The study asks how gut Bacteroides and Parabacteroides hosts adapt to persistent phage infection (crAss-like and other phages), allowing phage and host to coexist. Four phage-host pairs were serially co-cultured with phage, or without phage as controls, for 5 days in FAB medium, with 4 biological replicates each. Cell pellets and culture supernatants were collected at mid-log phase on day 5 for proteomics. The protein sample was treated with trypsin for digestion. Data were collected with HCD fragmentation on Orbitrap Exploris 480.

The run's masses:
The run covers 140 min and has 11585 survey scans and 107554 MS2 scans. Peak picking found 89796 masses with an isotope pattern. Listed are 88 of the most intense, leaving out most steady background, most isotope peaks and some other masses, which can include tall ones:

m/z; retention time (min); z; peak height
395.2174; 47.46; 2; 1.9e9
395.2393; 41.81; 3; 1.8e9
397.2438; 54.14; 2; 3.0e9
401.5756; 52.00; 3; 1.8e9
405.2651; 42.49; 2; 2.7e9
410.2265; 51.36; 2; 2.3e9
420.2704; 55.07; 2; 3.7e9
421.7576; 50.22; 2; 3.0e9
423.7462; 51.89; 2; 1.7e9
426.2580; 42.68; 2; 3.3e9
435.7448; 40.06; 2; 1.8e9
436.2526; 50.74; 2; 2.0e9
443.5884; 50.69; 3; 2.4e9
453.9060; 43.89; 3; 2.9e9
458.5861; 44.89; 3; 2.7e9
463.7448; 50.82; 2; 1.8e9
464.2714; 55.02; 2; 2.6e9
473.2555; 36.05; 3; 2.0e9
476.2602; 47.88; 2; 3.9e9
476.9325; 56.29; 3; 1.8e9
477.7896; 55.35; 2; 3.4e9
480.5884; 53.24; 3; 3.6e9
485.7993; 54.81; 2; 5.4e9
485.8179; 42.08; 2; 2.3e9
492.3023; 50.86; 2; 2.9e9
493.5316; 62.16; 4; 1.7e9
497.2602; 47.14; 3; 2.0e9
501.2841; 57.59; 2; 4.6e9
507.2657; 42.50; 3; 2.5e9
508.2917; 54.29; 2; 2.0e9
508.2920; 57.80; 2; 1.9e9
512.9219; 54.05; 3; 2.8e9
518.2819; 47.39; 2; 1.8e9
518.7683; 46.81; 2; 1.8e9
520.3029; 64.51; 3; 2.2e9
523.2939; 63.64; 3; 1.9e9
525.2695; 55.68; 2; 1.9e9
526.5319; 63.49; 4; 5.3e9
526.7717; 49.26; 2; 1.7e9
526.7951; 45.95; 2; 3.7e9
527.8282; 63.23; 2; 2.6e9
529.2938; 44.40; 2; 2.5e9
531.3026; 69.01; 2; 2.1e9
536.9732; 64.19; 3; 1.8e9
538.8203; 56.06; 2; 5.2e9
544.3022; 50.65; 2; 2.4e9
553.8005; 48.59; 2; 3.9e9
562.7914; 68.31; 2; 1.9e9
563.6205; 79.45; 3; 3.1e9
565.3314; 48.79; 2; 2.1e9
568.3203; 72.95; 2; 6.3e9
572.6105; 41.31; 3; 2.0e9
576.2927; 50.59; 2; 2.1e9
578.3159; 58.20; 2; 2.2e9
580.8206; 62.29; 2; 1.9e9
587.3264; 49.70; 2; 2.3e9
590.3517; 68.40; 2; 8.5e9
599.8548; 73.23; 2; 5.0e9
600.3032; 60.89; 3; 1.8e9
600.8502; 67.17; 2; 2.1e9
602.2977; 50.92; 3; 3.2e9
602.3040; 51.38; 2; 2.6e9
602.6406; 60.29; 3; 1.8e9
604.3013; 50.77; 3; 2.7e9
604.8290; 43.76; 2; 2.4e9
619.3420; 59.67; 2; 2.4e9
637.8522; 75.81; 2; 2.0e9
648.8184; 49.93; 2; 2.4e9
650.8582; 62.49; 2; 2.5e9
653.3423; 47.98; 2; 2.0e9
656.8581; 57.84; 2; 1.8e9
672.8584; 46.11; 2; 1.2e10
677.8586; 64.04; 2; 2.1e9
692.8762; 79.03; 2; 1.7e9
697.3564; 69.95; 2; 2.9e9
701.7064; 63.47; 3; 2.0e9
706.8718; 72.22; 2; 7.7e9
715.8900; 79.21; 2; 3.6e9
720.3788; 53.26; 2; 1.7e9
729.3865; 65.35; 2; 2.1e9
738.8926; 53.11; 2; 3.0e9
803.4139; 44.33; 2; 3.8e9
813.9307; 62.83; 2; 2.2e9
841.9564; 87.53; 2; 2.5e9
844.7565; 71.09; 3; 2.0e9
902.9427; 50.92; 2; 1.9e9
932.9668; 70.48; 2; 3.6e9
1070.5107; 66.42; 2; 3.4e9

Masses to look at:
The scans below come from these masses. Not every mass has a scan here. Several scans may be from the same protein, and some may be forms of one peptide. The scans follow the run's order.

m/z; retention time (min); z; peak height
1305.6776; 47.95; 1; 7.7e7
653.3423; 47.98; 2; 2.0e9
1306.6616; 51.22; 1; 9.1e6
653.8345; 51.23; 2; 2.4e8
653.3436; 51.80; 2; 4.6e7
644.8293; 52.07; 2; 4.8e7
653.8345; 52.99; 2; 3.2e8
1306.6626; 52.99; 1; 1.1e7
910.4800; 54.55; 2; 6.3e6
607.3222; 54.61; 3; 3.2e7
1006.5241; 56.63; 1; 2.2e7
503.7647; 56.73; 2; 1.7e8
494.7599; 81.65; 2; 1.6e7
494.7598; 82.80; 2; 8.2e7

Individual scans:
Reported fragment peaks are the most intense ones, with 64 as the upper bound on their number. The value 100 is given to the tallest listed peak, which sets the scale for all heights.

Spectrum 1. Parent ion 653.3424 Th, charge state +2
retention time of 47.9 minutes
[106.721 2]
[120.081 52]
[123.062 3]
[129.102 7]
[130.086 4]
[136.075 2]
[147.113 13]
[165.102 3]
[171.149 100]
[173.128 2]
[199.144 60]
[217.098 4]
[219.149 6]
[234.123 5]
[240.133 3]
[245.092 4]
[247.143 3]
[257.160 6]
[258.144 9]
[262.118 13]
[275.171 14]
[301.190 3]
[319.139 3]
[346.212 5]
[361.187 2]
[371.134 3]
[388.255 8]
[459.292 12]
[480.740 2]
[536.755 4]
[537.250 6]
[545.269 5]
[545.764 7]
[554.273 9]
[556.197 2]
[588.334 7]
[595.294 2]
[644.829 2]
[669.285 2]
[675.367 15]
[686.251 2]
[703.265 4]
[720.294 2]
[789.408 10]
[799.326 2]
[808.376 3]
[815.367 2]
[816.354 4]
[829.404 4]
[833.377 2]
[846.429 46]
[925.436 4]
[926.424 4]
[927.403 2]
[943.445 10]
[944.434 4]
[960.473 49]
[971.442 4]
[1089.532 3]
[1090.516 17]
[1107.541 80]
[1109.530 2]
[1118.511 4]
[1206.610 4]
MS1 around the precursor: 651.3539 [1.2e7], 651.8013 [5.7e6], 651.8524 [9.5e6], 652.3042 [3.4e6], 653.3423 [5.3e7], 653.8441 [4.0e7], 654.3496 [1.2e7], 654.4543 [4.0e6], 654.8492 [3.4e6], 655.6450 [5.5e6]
Hits:
- VVFNGNSEAIQK - confident
From: DUF4988 domain-containing protein (DWX27_08200, A0A412P9Z9, Bacteroides intestinalis)
Labelled peaks:
120.081  Imm-F
129.102  y1-H2O
130.086  y1-NH3
147.113  y1
171.149  a2
199.144  b2
219.149  VF-CO internal
234.123  FN-CO internal
247.143  VF internal
257.160  y2-H2O
258.144  y2-NH3
262.118  FN internal
275.171  y2
319.139  FNG internal
346.212  b3
361.187  VFN internal
388.255  y3
459.292  y4
480.740  y9^2
545.269  y10-H2O^2
545.764  y10-NH3^2
554.273  y10^2
588.334  y5
595.294  y11-NH3^2
644.829  precursor-NH3^2
675.367  y6
789.408  y7
829.404  y8-NH3
846.429  y8
943.445  y9-NH3
960.473  y9
1089.532  y10-H2O
1090.516  y10-NH3
1107.541  y10
1206.610  y11

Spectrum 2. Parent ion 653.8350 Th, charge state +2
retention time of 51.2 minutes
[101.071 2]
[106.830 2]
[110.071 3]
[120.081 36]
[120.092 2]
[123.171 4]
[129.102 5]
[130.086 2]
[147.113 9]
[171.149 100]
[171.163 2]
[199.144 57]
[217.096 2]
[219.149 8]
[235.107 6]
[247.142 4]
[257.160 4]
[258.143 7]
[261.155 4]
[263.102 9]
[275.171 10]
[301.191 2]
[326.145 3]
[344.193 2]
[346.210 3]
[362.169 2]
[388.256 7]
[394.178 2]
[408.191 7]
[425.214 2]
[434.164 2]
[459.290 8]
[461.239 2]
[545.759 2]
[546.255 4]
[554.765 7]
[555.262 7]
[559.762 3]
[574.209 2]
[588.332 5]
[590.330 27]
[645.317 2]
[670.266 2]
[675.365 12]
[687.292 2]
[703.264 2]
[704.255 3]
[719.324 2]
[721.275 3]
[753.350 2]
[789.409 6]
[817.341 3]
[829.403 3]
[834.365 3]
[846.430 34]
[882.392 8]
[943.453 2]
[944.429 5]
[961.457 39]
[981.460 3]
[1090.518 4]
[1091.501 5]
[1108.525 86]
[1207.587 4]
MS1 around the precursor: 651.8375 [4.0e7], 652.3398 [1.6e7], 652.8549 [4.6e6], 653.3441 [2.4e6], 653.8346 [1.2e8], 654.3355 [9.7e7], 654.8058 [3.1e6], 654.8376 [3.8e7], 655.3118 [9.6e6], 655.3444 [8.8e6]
Against scan 1, the neutral mass is about 0.99 Da heavier. The peaks in common include scan 1's y1, y2, y3, y4, y5, y6, y7 and y8. Moved by the same mass, divided by the ion's charge: scan 1's y9 to 961.457, y10 to 1108.525, y10^2 to 554.765, y11 to 1207.587.
Hits:
- VVFN[Deamidated]GNSEAIQK - confident
From: DUF4988 domain-containing protein (DWX27_08200, A0A412P9Z9, Bacteroides intestinalis)
Labelled peaks:
101.071  Imm-Q
120.081  Imm-F
129.102  y1-H2O
130.086  y1-NH3
147.113  y1
171.149  a2
199.144  b2
219.149  VF-CO internal
235.107  FN[Deamidated]-CO internal
247.142  VF internal
257.160  y2-H2O
258.143  y2-NH3
263.102  FN[Deamidated] internal
275.171  y2
346.210  b3
362.169  VFN[Deamidated] internal
388.256  y3
434.164  FN[Deamidated]GN internal
459.290  y4
461.239  b4
545.759  y10-H2O^2
546.255  y10-NH3^2
554.765  y10^2
555.262  y10^2 13C
588.332  y5
645.317  precursor-NH3^2
675.365  y6
789.409  y7
829.403  y8-NH3
846.430  y8
943.453  y9-H2O
944.429  y9-NH3
961.457  y9
1090.518  y10-H2O
1091.501  y10-NH3
1108.525  y10
1207.587  y11

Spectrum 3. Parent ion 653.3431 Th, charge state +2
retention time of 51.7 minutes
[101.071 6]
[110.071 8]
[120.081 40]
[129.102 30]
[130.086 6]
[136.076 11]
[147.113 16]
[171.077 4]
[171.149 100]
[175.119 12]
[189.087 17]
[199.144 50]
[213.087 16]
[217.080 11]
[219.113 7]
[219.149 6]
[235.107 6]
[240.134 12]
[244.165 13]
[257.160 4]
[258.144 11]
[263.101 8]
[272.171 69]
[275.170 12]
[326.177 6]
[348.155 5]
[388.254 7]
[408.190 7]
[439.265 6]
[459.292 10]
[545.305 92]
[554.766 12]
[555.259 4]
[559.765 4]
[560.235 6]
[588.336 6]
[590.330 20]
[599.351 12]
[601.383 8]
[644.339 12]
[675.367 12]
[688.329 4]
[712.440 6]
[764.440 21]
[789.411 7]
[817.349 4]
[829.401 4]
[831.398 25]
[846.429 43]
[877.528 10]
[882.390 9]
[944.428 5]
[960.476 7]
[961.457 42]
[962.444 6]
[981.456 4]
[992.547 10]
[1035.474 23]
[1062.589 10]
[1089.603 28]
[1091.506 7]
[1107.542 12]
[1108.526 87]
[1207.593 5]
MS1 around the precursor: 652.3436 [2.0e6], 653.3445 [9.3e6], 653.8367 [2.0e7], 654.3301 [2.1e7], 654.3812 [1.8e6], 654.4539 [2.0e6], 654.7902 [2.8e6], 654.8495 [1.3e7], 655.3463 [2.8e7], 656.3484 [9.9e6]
The same precursor as scan 1, but 4 min later. Shared peaks include that scan's y3, y4, y5, y6, y7, y8, y9 and y10.
Hits:
- VVFNGNSEAIQK - confident
From: DUF4988 domain-containing protein (DWX27_08200, A0A412P9Z9, Bacteroides intestinalis)
Labelled peaks:
101.071  Imm-Q
120.081  Imm-F
129.102  y1-H2O
130.086  y1-NH3
147.113  y1
171.149  a2
199.144  b2
257.160  y2-H2O
258.144  y2-NH3
275.170  y2
388.254  y3
459.292  y4
588.336  y5
644.339  precursor-H2O^2
675.367  y6
789.411  y7
829.401  y8-NH3
846.429  y8
960.476  y9
1107.542  y10

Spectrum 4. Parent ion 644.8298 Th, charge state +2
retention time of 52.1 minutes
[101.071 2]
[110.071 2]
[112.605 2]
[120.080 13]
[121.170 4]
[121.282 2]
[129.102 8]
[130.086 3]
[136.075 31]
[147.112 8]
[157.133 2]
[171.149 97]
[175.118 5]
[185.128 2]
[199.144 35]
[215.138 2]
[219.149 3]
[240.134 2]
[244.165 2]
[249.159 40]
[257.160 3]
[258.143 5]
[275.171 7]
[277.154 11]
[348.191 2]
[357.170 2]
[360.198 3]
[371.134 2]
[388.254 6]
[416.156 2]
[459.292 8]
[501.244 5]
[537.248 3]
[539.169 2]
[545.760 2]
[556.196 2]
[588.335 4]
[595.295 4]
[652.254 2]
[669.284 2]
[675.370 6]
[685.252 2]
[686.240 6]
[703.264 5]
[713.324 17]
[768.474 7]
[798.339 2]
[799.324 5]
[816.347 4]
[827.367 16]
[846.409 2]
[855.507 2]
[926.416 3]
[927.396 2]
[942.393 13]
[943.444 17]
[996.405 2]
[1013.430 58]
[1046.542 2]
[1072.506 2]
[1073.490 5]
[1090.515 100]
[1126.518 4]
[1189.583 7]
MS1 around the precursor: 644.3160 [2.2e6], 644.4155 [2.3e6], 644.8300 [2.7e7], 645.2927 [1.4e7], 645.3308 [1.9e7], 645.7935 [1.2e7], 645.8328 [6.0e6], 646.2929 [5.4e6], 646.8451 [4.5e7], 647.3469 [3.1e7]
Hits:
- VVFNGN[Ammonia-loss]SEAIQK - possible
- VVFN[Ammonia-loss]GNSEAIQK - unlikely
The fragments leave the site open.
From: DUF4988 domain-containing protein (DWX27_08200, A0A412P9Z9, Bacteroides intestinalis), if the peptide is right
Labelled peaks, taking the likeliest candidate:
101.071  Imm-Q
120.080  Imm-F
129.102  y1-H2O
130.086  y1-NH3
147.112  y1
157.133  AI-CO internal
171.149  a2
185.128  AI internal
199.144  b2
257.160  y2-H2O
258.143  y2-NH3
275.171  y2
388.254  y3
416.156  FNGN[Ammonia-loss] internal
459.292  y4
537.248  y10-NH3^2
545.760  y10^2
588.335  y5
595.295  y11^2
675.370  y6
926.416  y9-NH3
943.444  y9
1072.506  y10-H2O
1073.490  y10-NH3
1090.515  y10
1189.583  y11

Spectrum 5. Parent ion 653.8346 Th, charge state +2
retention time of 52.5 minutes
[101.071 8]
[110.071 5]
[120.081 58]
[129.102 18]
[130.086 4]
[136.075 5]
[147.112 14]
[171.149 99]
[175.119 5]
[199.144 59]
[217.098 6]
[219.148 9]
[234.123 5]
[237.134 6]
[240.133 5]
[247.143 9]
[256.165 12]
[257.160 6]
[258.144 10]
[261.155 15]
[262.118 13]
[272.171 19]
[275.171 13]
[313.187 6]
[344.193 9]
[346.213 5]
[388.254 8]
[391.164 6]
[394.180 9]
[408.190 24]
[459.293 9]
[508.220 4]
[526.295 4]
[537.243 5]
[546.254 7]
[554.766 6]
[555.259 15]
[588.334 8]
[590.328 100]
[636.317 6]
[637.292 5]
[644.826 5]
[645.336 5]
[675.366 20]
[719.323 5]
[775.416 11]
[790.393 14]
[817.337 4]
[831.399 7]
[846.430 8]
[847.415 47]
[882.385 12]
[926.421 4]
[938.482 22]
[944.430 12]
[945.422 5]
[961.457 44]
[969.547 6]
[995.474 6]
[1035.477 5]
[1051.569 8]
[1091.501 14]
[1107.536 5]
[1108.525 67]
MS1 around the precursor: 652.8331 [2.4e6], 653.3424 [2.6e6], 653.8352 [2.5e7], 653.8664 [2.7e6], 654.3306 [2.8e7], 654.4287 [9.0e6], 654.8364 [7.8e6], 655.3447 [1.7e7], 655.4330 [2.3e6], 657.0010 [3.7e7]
Same precursor as scan 2. A modification may sit on another residue here, which would move the fragments between the two sites. The peaks in common include that scan's y2, y3, y4, y5, y6, y9, y10 and y10^2.
Hits:
- VVFNGN[Deamidated]SEAIQK - confident
From: DUF4988 domain-containing protein (DWX27_08200, A0A412P9Z9, Bacteroides intestinalis)
Labelled peaks:
101.071  Imm-Q
120.081  Imm-F
129.102  y1-H2O
130.086  y1-NH3
147.112  y1
171.149  a2
199.144  b2
219.148  VF-CO internal
234.123  FN-CO internal
247.143  VF internal
257.160  y2-H2O
258.144  y2-NH3
262.118  FN internal
275.171  y2
313.187  AIQ internal
346.213  b3
388.254  y3
459.293  y4
546.254  y10-NH3^2
554.766  y10^2
588.334  y5
644.826  precursor-H2O^2
675.366  y6
790.393  y7
847.415  y8
944.430  y9-NH3
961.457  y9
1091.501  y10-NH3
1108.525  y10

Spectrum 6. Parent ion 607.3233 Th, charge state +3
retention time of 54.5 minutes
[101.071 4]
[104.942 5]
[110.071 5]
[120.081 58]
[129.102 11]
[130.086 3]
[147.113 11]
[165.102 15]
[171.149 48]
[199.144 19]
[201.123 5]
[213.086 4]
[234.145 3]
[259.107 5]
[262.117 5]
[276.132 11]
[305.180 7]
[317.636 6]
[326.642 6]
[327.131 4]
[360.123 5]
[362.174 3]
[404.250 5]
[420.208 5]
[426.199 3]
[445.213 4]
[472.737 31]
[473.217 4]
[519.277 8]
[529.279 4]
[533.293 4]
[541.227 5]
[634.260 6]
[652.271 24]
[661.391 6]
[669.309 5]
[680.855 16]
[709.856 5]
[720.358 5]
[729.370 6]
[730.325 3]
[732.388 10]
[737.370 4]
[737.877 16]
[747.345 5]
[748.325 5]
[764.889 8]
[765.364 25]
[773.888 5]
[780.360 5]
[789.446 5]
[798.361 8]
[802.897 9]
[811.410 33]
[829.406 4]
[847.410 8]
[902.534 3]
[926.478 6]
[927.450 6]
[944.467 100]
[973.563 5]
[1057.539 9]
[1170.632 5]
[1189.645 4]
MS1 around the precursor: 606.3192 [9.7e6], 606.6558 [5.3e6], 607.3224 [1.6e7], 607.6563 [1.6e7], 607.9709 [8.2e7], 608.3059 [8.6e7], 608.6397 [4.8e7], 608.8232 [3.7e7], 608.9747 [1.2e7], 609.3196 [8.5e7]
Compared with scan 3, this peptide measures about 514.28 Da heavier. Shared peaks include that scan's b2 and y1. Shifted by that mass: that scan's y2 to 789.446 (y7 here), y3 to 902.534 (y8 here), y4 to 973.563 (y9 here), y6 to 1189.645 (y11 here).
Hits:
- VVFNGNSEAIQKIDASK - confident
From: DUF4988 domain-containing protein (DWX27_08200, A0A412P9Z9, Bacteroides intestinalis)
Labelled peaks:
101.071  Imm-Q
120.081  Imm-F
129.102  y1-H2O
130.086  y1-NH3
147.113  y1
171.149  a2
199.144  b2
234.145  y2
305.180  y3
420.208  y4
533.293  y5
661.391  y6
680.855  y13^2
729.370  y14-NH3^2
737.877  y14^2
789.446  y7
802.897  y15-NH3^2
811.410  y15^2
902.534  y8
973.563  y9
1189.645  y11
Probable co-eluting peptide: FQQTM[Oxidation]ILPDNVDKEK/3 at m/z 607.97, with b2 276.132, y3 404.250, y4 519.277, b5 652.271, y6 732.388, b6 765.364, y7 847.410, y8 944.467, y10 1170.632

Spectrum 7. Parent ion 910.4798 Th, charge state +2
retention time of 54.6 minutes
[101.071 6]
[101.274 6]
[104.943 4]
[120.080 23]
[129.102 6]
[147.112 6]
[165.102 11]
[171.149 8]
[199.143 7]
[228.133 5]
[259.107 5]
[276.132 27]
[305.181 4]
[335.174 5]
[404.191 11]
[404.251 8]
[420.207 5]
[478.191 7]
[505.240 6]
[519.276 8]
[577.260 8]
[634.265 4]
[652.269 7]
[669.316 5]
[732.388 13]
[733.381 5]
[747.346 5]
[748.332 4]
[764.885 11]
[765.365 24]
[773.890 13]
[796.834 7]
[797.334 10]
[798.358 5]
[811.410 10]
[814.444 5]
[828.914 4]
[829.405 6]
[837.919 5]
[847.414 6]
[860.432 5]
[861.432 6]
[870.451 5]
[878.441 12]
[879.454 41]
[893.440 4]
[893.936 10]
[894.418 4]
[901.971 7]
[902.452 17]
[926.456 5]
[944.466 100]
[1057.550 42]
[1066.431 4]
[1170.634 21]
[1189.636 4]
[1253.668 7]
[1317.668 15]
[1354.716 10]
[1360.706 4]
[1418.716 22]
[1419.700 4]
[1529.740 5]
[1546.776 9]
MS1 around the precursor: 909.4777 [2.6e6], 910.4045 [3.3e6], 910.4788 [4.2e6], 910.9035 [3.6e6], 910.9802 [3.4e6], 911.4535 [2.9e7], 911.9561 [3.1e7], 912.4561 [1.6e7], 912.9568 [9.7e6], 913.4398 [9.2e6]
The same neutral mass as scan 6, at another charge and at about the same time. The peaks in common include that scan's b2, y1, y3, y4, y11 and y15^2.
Hits:
- VVFNGNSEAIQKIDASK - probable
From: DUF4988 domain-containing protein (DWX27_08200, A0A412P9Z9, Bacteroides intestinalis)
Labelled peaks:
101.071  Imm-Q
120.080  Imm-F
129.102  y1-H2O
147.112  y1
171.149  a2
199.143  b2
305.181  y3
420.207  y4
811.410  y15^2
828.914  b16-NH3^2
901.971  precursor-NH3^2
1189.636  y11
1360.706  y13
Probable co-eluting peptide: FQQTM[Oxidation]ILPDNVDKEK/2 at m/z 911.45, with b2 276.132, b3 404.191, y3 404.251, b4 505.240, y4 519.276, b5 652.269, y6 732.388, y7 847.414, b7 878.441, y8 944.466, y9 1057.550, y10 1170.634, y11 1317.668, y12 1418.716, y13 1546.776

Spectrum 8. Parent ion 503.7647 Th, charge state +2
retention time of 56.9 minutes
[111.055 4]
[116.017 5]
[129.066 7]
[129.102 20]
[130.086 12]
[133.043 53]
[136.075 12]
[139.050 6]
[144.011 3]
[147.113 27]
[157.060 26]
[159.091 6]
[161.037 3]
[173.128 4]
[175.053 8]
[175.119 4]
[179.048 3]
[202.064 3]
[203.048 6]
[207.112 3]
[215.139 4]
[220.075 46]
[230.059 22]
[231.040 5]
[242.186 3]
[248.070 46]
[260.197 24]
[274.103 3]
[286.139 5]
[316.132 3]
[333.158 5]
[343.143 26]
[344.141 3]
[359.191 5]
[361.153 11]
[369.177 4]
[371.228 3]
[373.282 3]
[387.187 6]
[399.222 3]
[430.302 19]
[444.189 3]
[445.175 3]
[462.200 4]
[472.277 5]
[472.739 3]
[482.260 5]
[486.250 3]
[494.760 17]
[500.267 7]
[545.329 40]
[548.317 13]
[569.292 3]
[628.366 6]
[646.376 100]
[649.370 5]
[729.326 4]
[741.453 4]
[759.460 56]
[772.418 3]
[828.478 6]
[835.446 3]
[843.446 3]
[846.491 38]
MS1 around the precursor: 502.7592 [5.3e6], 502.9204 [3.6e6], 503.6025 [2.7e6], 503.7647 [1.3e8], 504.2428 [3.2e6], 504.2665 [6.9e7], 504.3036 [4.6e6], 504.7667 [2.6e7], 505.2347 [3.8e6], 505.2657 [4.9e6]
Hits:
- C[Carbamidomethyl]SITN[Deamidated]GILK - confident
From: DUF4988 domain-containing protein (DWX27_08200, A0A412P9Z9, Bacteroides intestinalis)
Labelled peaks:
129.102  y1-H2O
130.086  y1-NH3
133.043  a1
147.113  y1
215.139  IT internal
220.075  a2
230.059  b2-H2O
242.186  y2-H2O
248.070  b2
260.197  y2
274.103  TN[Deamidated]G internal
286.139  N[Deamidated]GI internal
333.158  a3
343.143  b3-H2O
361.153  b3
371.228  y7-H2O^2
373.282  y3
387.187  ITN[Deamidated]G internal
399.222  N[Deamidated]GIL internal
430.302  y4
444.189  b4-H2O
462.200  b4
494.760  precursor-H2O^2
545.329  y5
628.366  y6-H2O
646.376  y6
729.326  b7-H2O
741.453  y7-H2O
759.460  y7
828.478  y8-H2O
846.491  y8

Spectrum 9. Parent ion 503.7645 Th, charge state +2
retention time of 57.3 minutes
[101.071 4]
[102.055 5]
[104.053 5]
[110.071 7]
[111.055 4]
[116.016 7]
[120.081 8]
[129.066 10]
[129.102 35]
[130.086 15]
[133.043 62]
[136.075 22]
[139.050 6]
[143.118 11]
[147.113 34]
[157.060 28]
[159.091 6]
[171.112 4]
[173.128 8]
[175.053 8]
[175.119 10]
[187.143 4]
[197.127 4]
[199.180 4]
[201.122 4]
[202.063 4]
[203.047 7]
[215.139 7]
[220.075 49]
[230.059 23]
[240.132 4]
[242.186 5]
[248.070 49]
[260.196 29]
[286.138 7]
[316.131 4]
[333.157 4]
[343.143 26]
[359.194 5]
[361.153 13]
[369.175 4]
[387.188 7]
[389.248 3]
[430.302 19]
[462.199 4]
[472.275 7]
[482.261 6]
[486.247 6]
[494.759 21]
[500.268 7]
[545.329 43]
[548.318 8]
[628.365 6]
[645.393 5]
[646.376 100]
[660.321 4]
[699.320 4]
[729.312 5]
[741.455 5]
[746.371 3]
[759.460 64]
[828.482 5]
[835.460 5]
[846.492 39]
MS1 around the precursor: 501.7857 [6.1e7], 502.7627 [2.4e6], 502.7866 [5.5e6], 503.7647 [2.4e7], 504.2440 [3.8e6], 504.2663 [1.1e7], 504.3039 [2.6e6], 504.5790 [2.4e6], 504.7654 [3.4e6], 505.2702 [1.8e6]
Same precursor as scan 8 and at about the same time. Shared peaks include that scan's b4, y1, y2, y4, y5, y6, y7 and y8.
Hits:
- C[Carbamidomethyl]SITN[Deamidated]GILK - confident
From: DUF4988 domain-containing protein (DWX27_08200, A0A412P9Z9, Bacteroides intestinalis)
Labelled peaks:
129.102  y1-H2O
130.086  y1-NH3
133.043  a1
143.118  GI-CO internal
147.113  y1
171.112  GI internal
173.128  SI-CO internal
187.143  IT-CO internal
197.127  IT-H2O internal
201.122  SI internal
215.139  IT internal
220.075  a2
230.059  b2-H2O
242.186  y2-H2O
248.070  b2
260.196  y2
286.138  N[Deamidated]GI internal
333.157  a3
343.143  b3-H2O
361.153  b3
387.188  ITN[Deamidated]G internal
430.302  y4
462.199  b4
494.759  precursor-H2O^2
545.329  y5
628.365  y6-H2O
646.376  y6
741.455  y7-H2O
759.460  y7
828.482  y8-H2O
846.492  y8

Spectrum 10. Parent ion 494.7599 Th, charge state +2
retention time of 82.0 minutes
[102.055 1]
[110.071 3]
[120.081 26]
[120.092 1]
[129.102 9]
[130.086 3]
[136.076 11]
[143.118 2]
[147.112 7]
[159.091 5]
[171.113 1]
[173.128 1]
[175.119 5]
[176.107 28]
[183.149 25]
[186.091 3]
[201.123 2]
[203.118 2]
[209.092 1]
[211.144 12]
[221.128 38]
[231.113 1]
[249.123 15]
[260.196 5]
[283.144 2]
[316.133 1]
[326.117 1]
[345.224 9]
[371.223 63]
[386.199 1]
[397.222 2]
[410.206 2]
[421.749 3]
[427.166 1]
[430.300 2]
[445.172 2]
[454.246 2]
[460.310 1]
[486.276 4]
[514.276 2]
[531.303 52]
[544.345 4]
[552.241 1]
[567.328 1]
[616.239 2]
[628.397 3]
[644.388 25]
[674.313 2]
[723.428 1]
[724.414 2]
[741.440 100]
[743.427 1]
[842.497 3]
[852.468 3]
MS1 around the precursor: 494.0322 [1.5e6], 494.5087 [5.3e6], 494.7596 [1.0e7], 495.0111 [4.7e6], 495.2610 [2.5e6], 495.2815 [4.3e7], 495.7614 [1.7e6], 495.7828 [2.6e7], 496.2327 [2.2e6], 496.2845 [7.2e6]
Compared with scan 9, this peptide measures about 18.01 Da lighter. Shared peaks include that scan's y1, y2 and y4.
Hits:
- C[Pyro-carbamidomethyl]SITNGILK - likely
From: DUF4988 domain-containing protein (DWX27_08200, A0A412P9Z9, Bacteroides intestinalis), if the peptide is right
Labelled peaks:
129.102  y1-H2O
130.086  y1-NH3
147.112  y1
260.196  y2
316.133  a3
326.117  b3-H2O
427.166  b4-H2O
430.300  y4
445.172  b4
544.345  y5
616.239  b6

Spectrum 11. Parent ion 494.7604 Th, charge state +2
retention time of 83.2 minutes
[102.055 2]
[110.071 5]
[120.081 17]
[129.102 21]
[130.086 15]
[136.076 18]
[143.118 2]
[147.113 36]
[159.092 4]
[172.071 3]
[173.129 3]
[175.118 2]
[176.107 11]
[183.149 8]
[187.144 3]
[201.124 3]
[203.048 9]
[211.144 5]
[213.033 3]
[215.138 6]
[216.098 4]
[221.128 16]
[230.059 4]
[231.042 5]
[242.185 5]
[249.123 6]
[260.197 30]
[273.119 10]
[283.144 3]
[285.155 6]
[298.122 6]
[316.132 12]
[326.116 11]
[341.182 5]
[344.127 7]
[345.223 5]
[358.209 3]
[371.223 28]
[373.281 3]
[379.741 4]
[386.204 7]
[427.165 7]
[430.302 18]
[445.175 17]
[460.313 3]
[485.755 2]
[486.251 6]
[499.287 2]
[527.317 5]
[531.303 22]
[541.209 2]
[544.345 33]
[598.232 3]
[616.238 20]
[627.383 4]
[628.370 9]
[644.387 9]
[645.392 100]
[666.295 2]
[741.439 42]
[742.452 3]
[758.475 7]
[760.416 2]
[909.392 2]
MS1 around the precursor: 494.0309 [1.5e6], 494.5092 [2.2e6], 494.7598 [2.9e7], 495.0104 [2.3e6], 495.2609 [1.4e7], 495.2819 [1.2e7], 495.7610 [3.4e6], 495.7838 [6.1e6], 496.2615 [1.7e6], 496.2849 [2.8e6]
Against scan 9, the neutral mass is about 18.01 Da lighter. Recurring here: that scan's y1, y2 and y4.
Hits:
- C[Pyro-carbamidomethyl]SITNGILK - likely
From: DUF4988 domain-containing protein (DWX27_08200, A0A412P9Z9, Bacteroides intestinalis), if the peptide is right
Labelled peaks:
129.102  y1-H2O
130.086  y1-NH3
147.113  y1
172.071  NG internal
173.129  SI-CO internal
187.144  IT-CO internal
201.124  SI internal
203.048  a2
213.033  b2-H2O
215.138  IT internal
216.098  TN internal
231.042  b2
242.185  y2-H2O
260.197  y2
273.119  TNG internal
285.155  NGI internal
316.132  a3
326.116  b3-H2O
344.127  b3
373.281  y3
379.741  y7^2
386.204  ITNG internal
427.165  b4-H2O
430.302  y4
445.175  b4
485.755  precursor-H2O^2
486.251  precursor-NH3^2
527.317  y5-NH3
541.209  b5-H2O
544.345  y5
598.232  b6-H2O
616.238  b6
627.383  y6-H2O
628.370  y6-NH3
645.392  y6
758.475  y7

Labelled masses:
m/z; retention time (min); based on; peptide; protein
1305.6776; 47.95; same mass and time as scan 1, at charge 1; VVFNGNSEAIQK; DUF4988 domain-containing protein (A0A412P9Z9)
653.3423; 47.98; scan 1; VVFNGNSEAIQK; DUF4988 domain-containing protein (A0A412P9Z9)
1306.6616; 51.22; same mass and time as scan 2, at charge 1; VVFN[Deamidated]GNSEAIQK; DUF4988 domain-containing protein (A0A412P9Z9)
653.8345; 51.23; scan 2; VVFN[Deamidated]GNSEAIQK; DUF4988 domain-containing protein (A0A412P9Z9)
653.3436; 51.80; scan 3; VVFNGNSEAIQK; DUF4988 domain-containing protein (A0A412P9Z9)
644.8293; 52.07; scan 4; VVFNGN[Ammonia-loss]SEAIQK (only a guess); DUF4988 domain-containing protein (A0A412P9Z9), if the peptide is right
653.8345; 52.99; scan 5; VVFNGN[Deamidated]SEAIQK; DUF4988 domain-containing protein (A0A412P9Z9)
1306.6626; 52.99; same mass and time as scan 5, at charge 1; VVFNGN[Deamidated]SEAIQK; DUF4988 domain-containing protein (A0A412P9Z9)
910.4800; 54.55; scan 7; VVFNGNSEAIQKIDASK; DUF4988 domain-containing protein (A0A412P9Z9)
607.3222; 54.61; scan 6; VVFNGNSEAIQKIDASK; DUF4988 domain-containing protein (A0A412P9Z9)
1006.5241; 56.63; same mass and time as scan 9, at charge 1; C[Carbamidomethyl]SITN[Deamidated]GILK; DUF4988 domain-containing protein (A0A412P9Z9)
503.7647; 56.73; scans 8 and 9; C[Carbamidomethyl]SITN[Deamidated]GILK; DUF4988 domain-containing protein (A0A412P9Z9)
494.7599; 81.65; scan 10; C[Pyro-carbamidomethyl]SITNGILK (uncertain); DUF4988 domain-containing protein (A0A412P9Z9), if the peptide is right
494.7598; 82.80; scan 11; C[Pyro-carbamidomethyl]SITNGILK (uncertain); DUF4988 domain-containing protein (A0A412P9Z9), if the peptide is right

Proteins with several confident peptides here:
- Scans 1, 2, 3, 5, 6, 7, 8 and 9: 3 peptides of DUF4988 domain-containing protein (DWX27_08200, A0A412P9Z9, Bacteroides intestinalis). These scans cover residues 288-313 of its 963 residues. Scans 4, 10 and 11 may belong here too.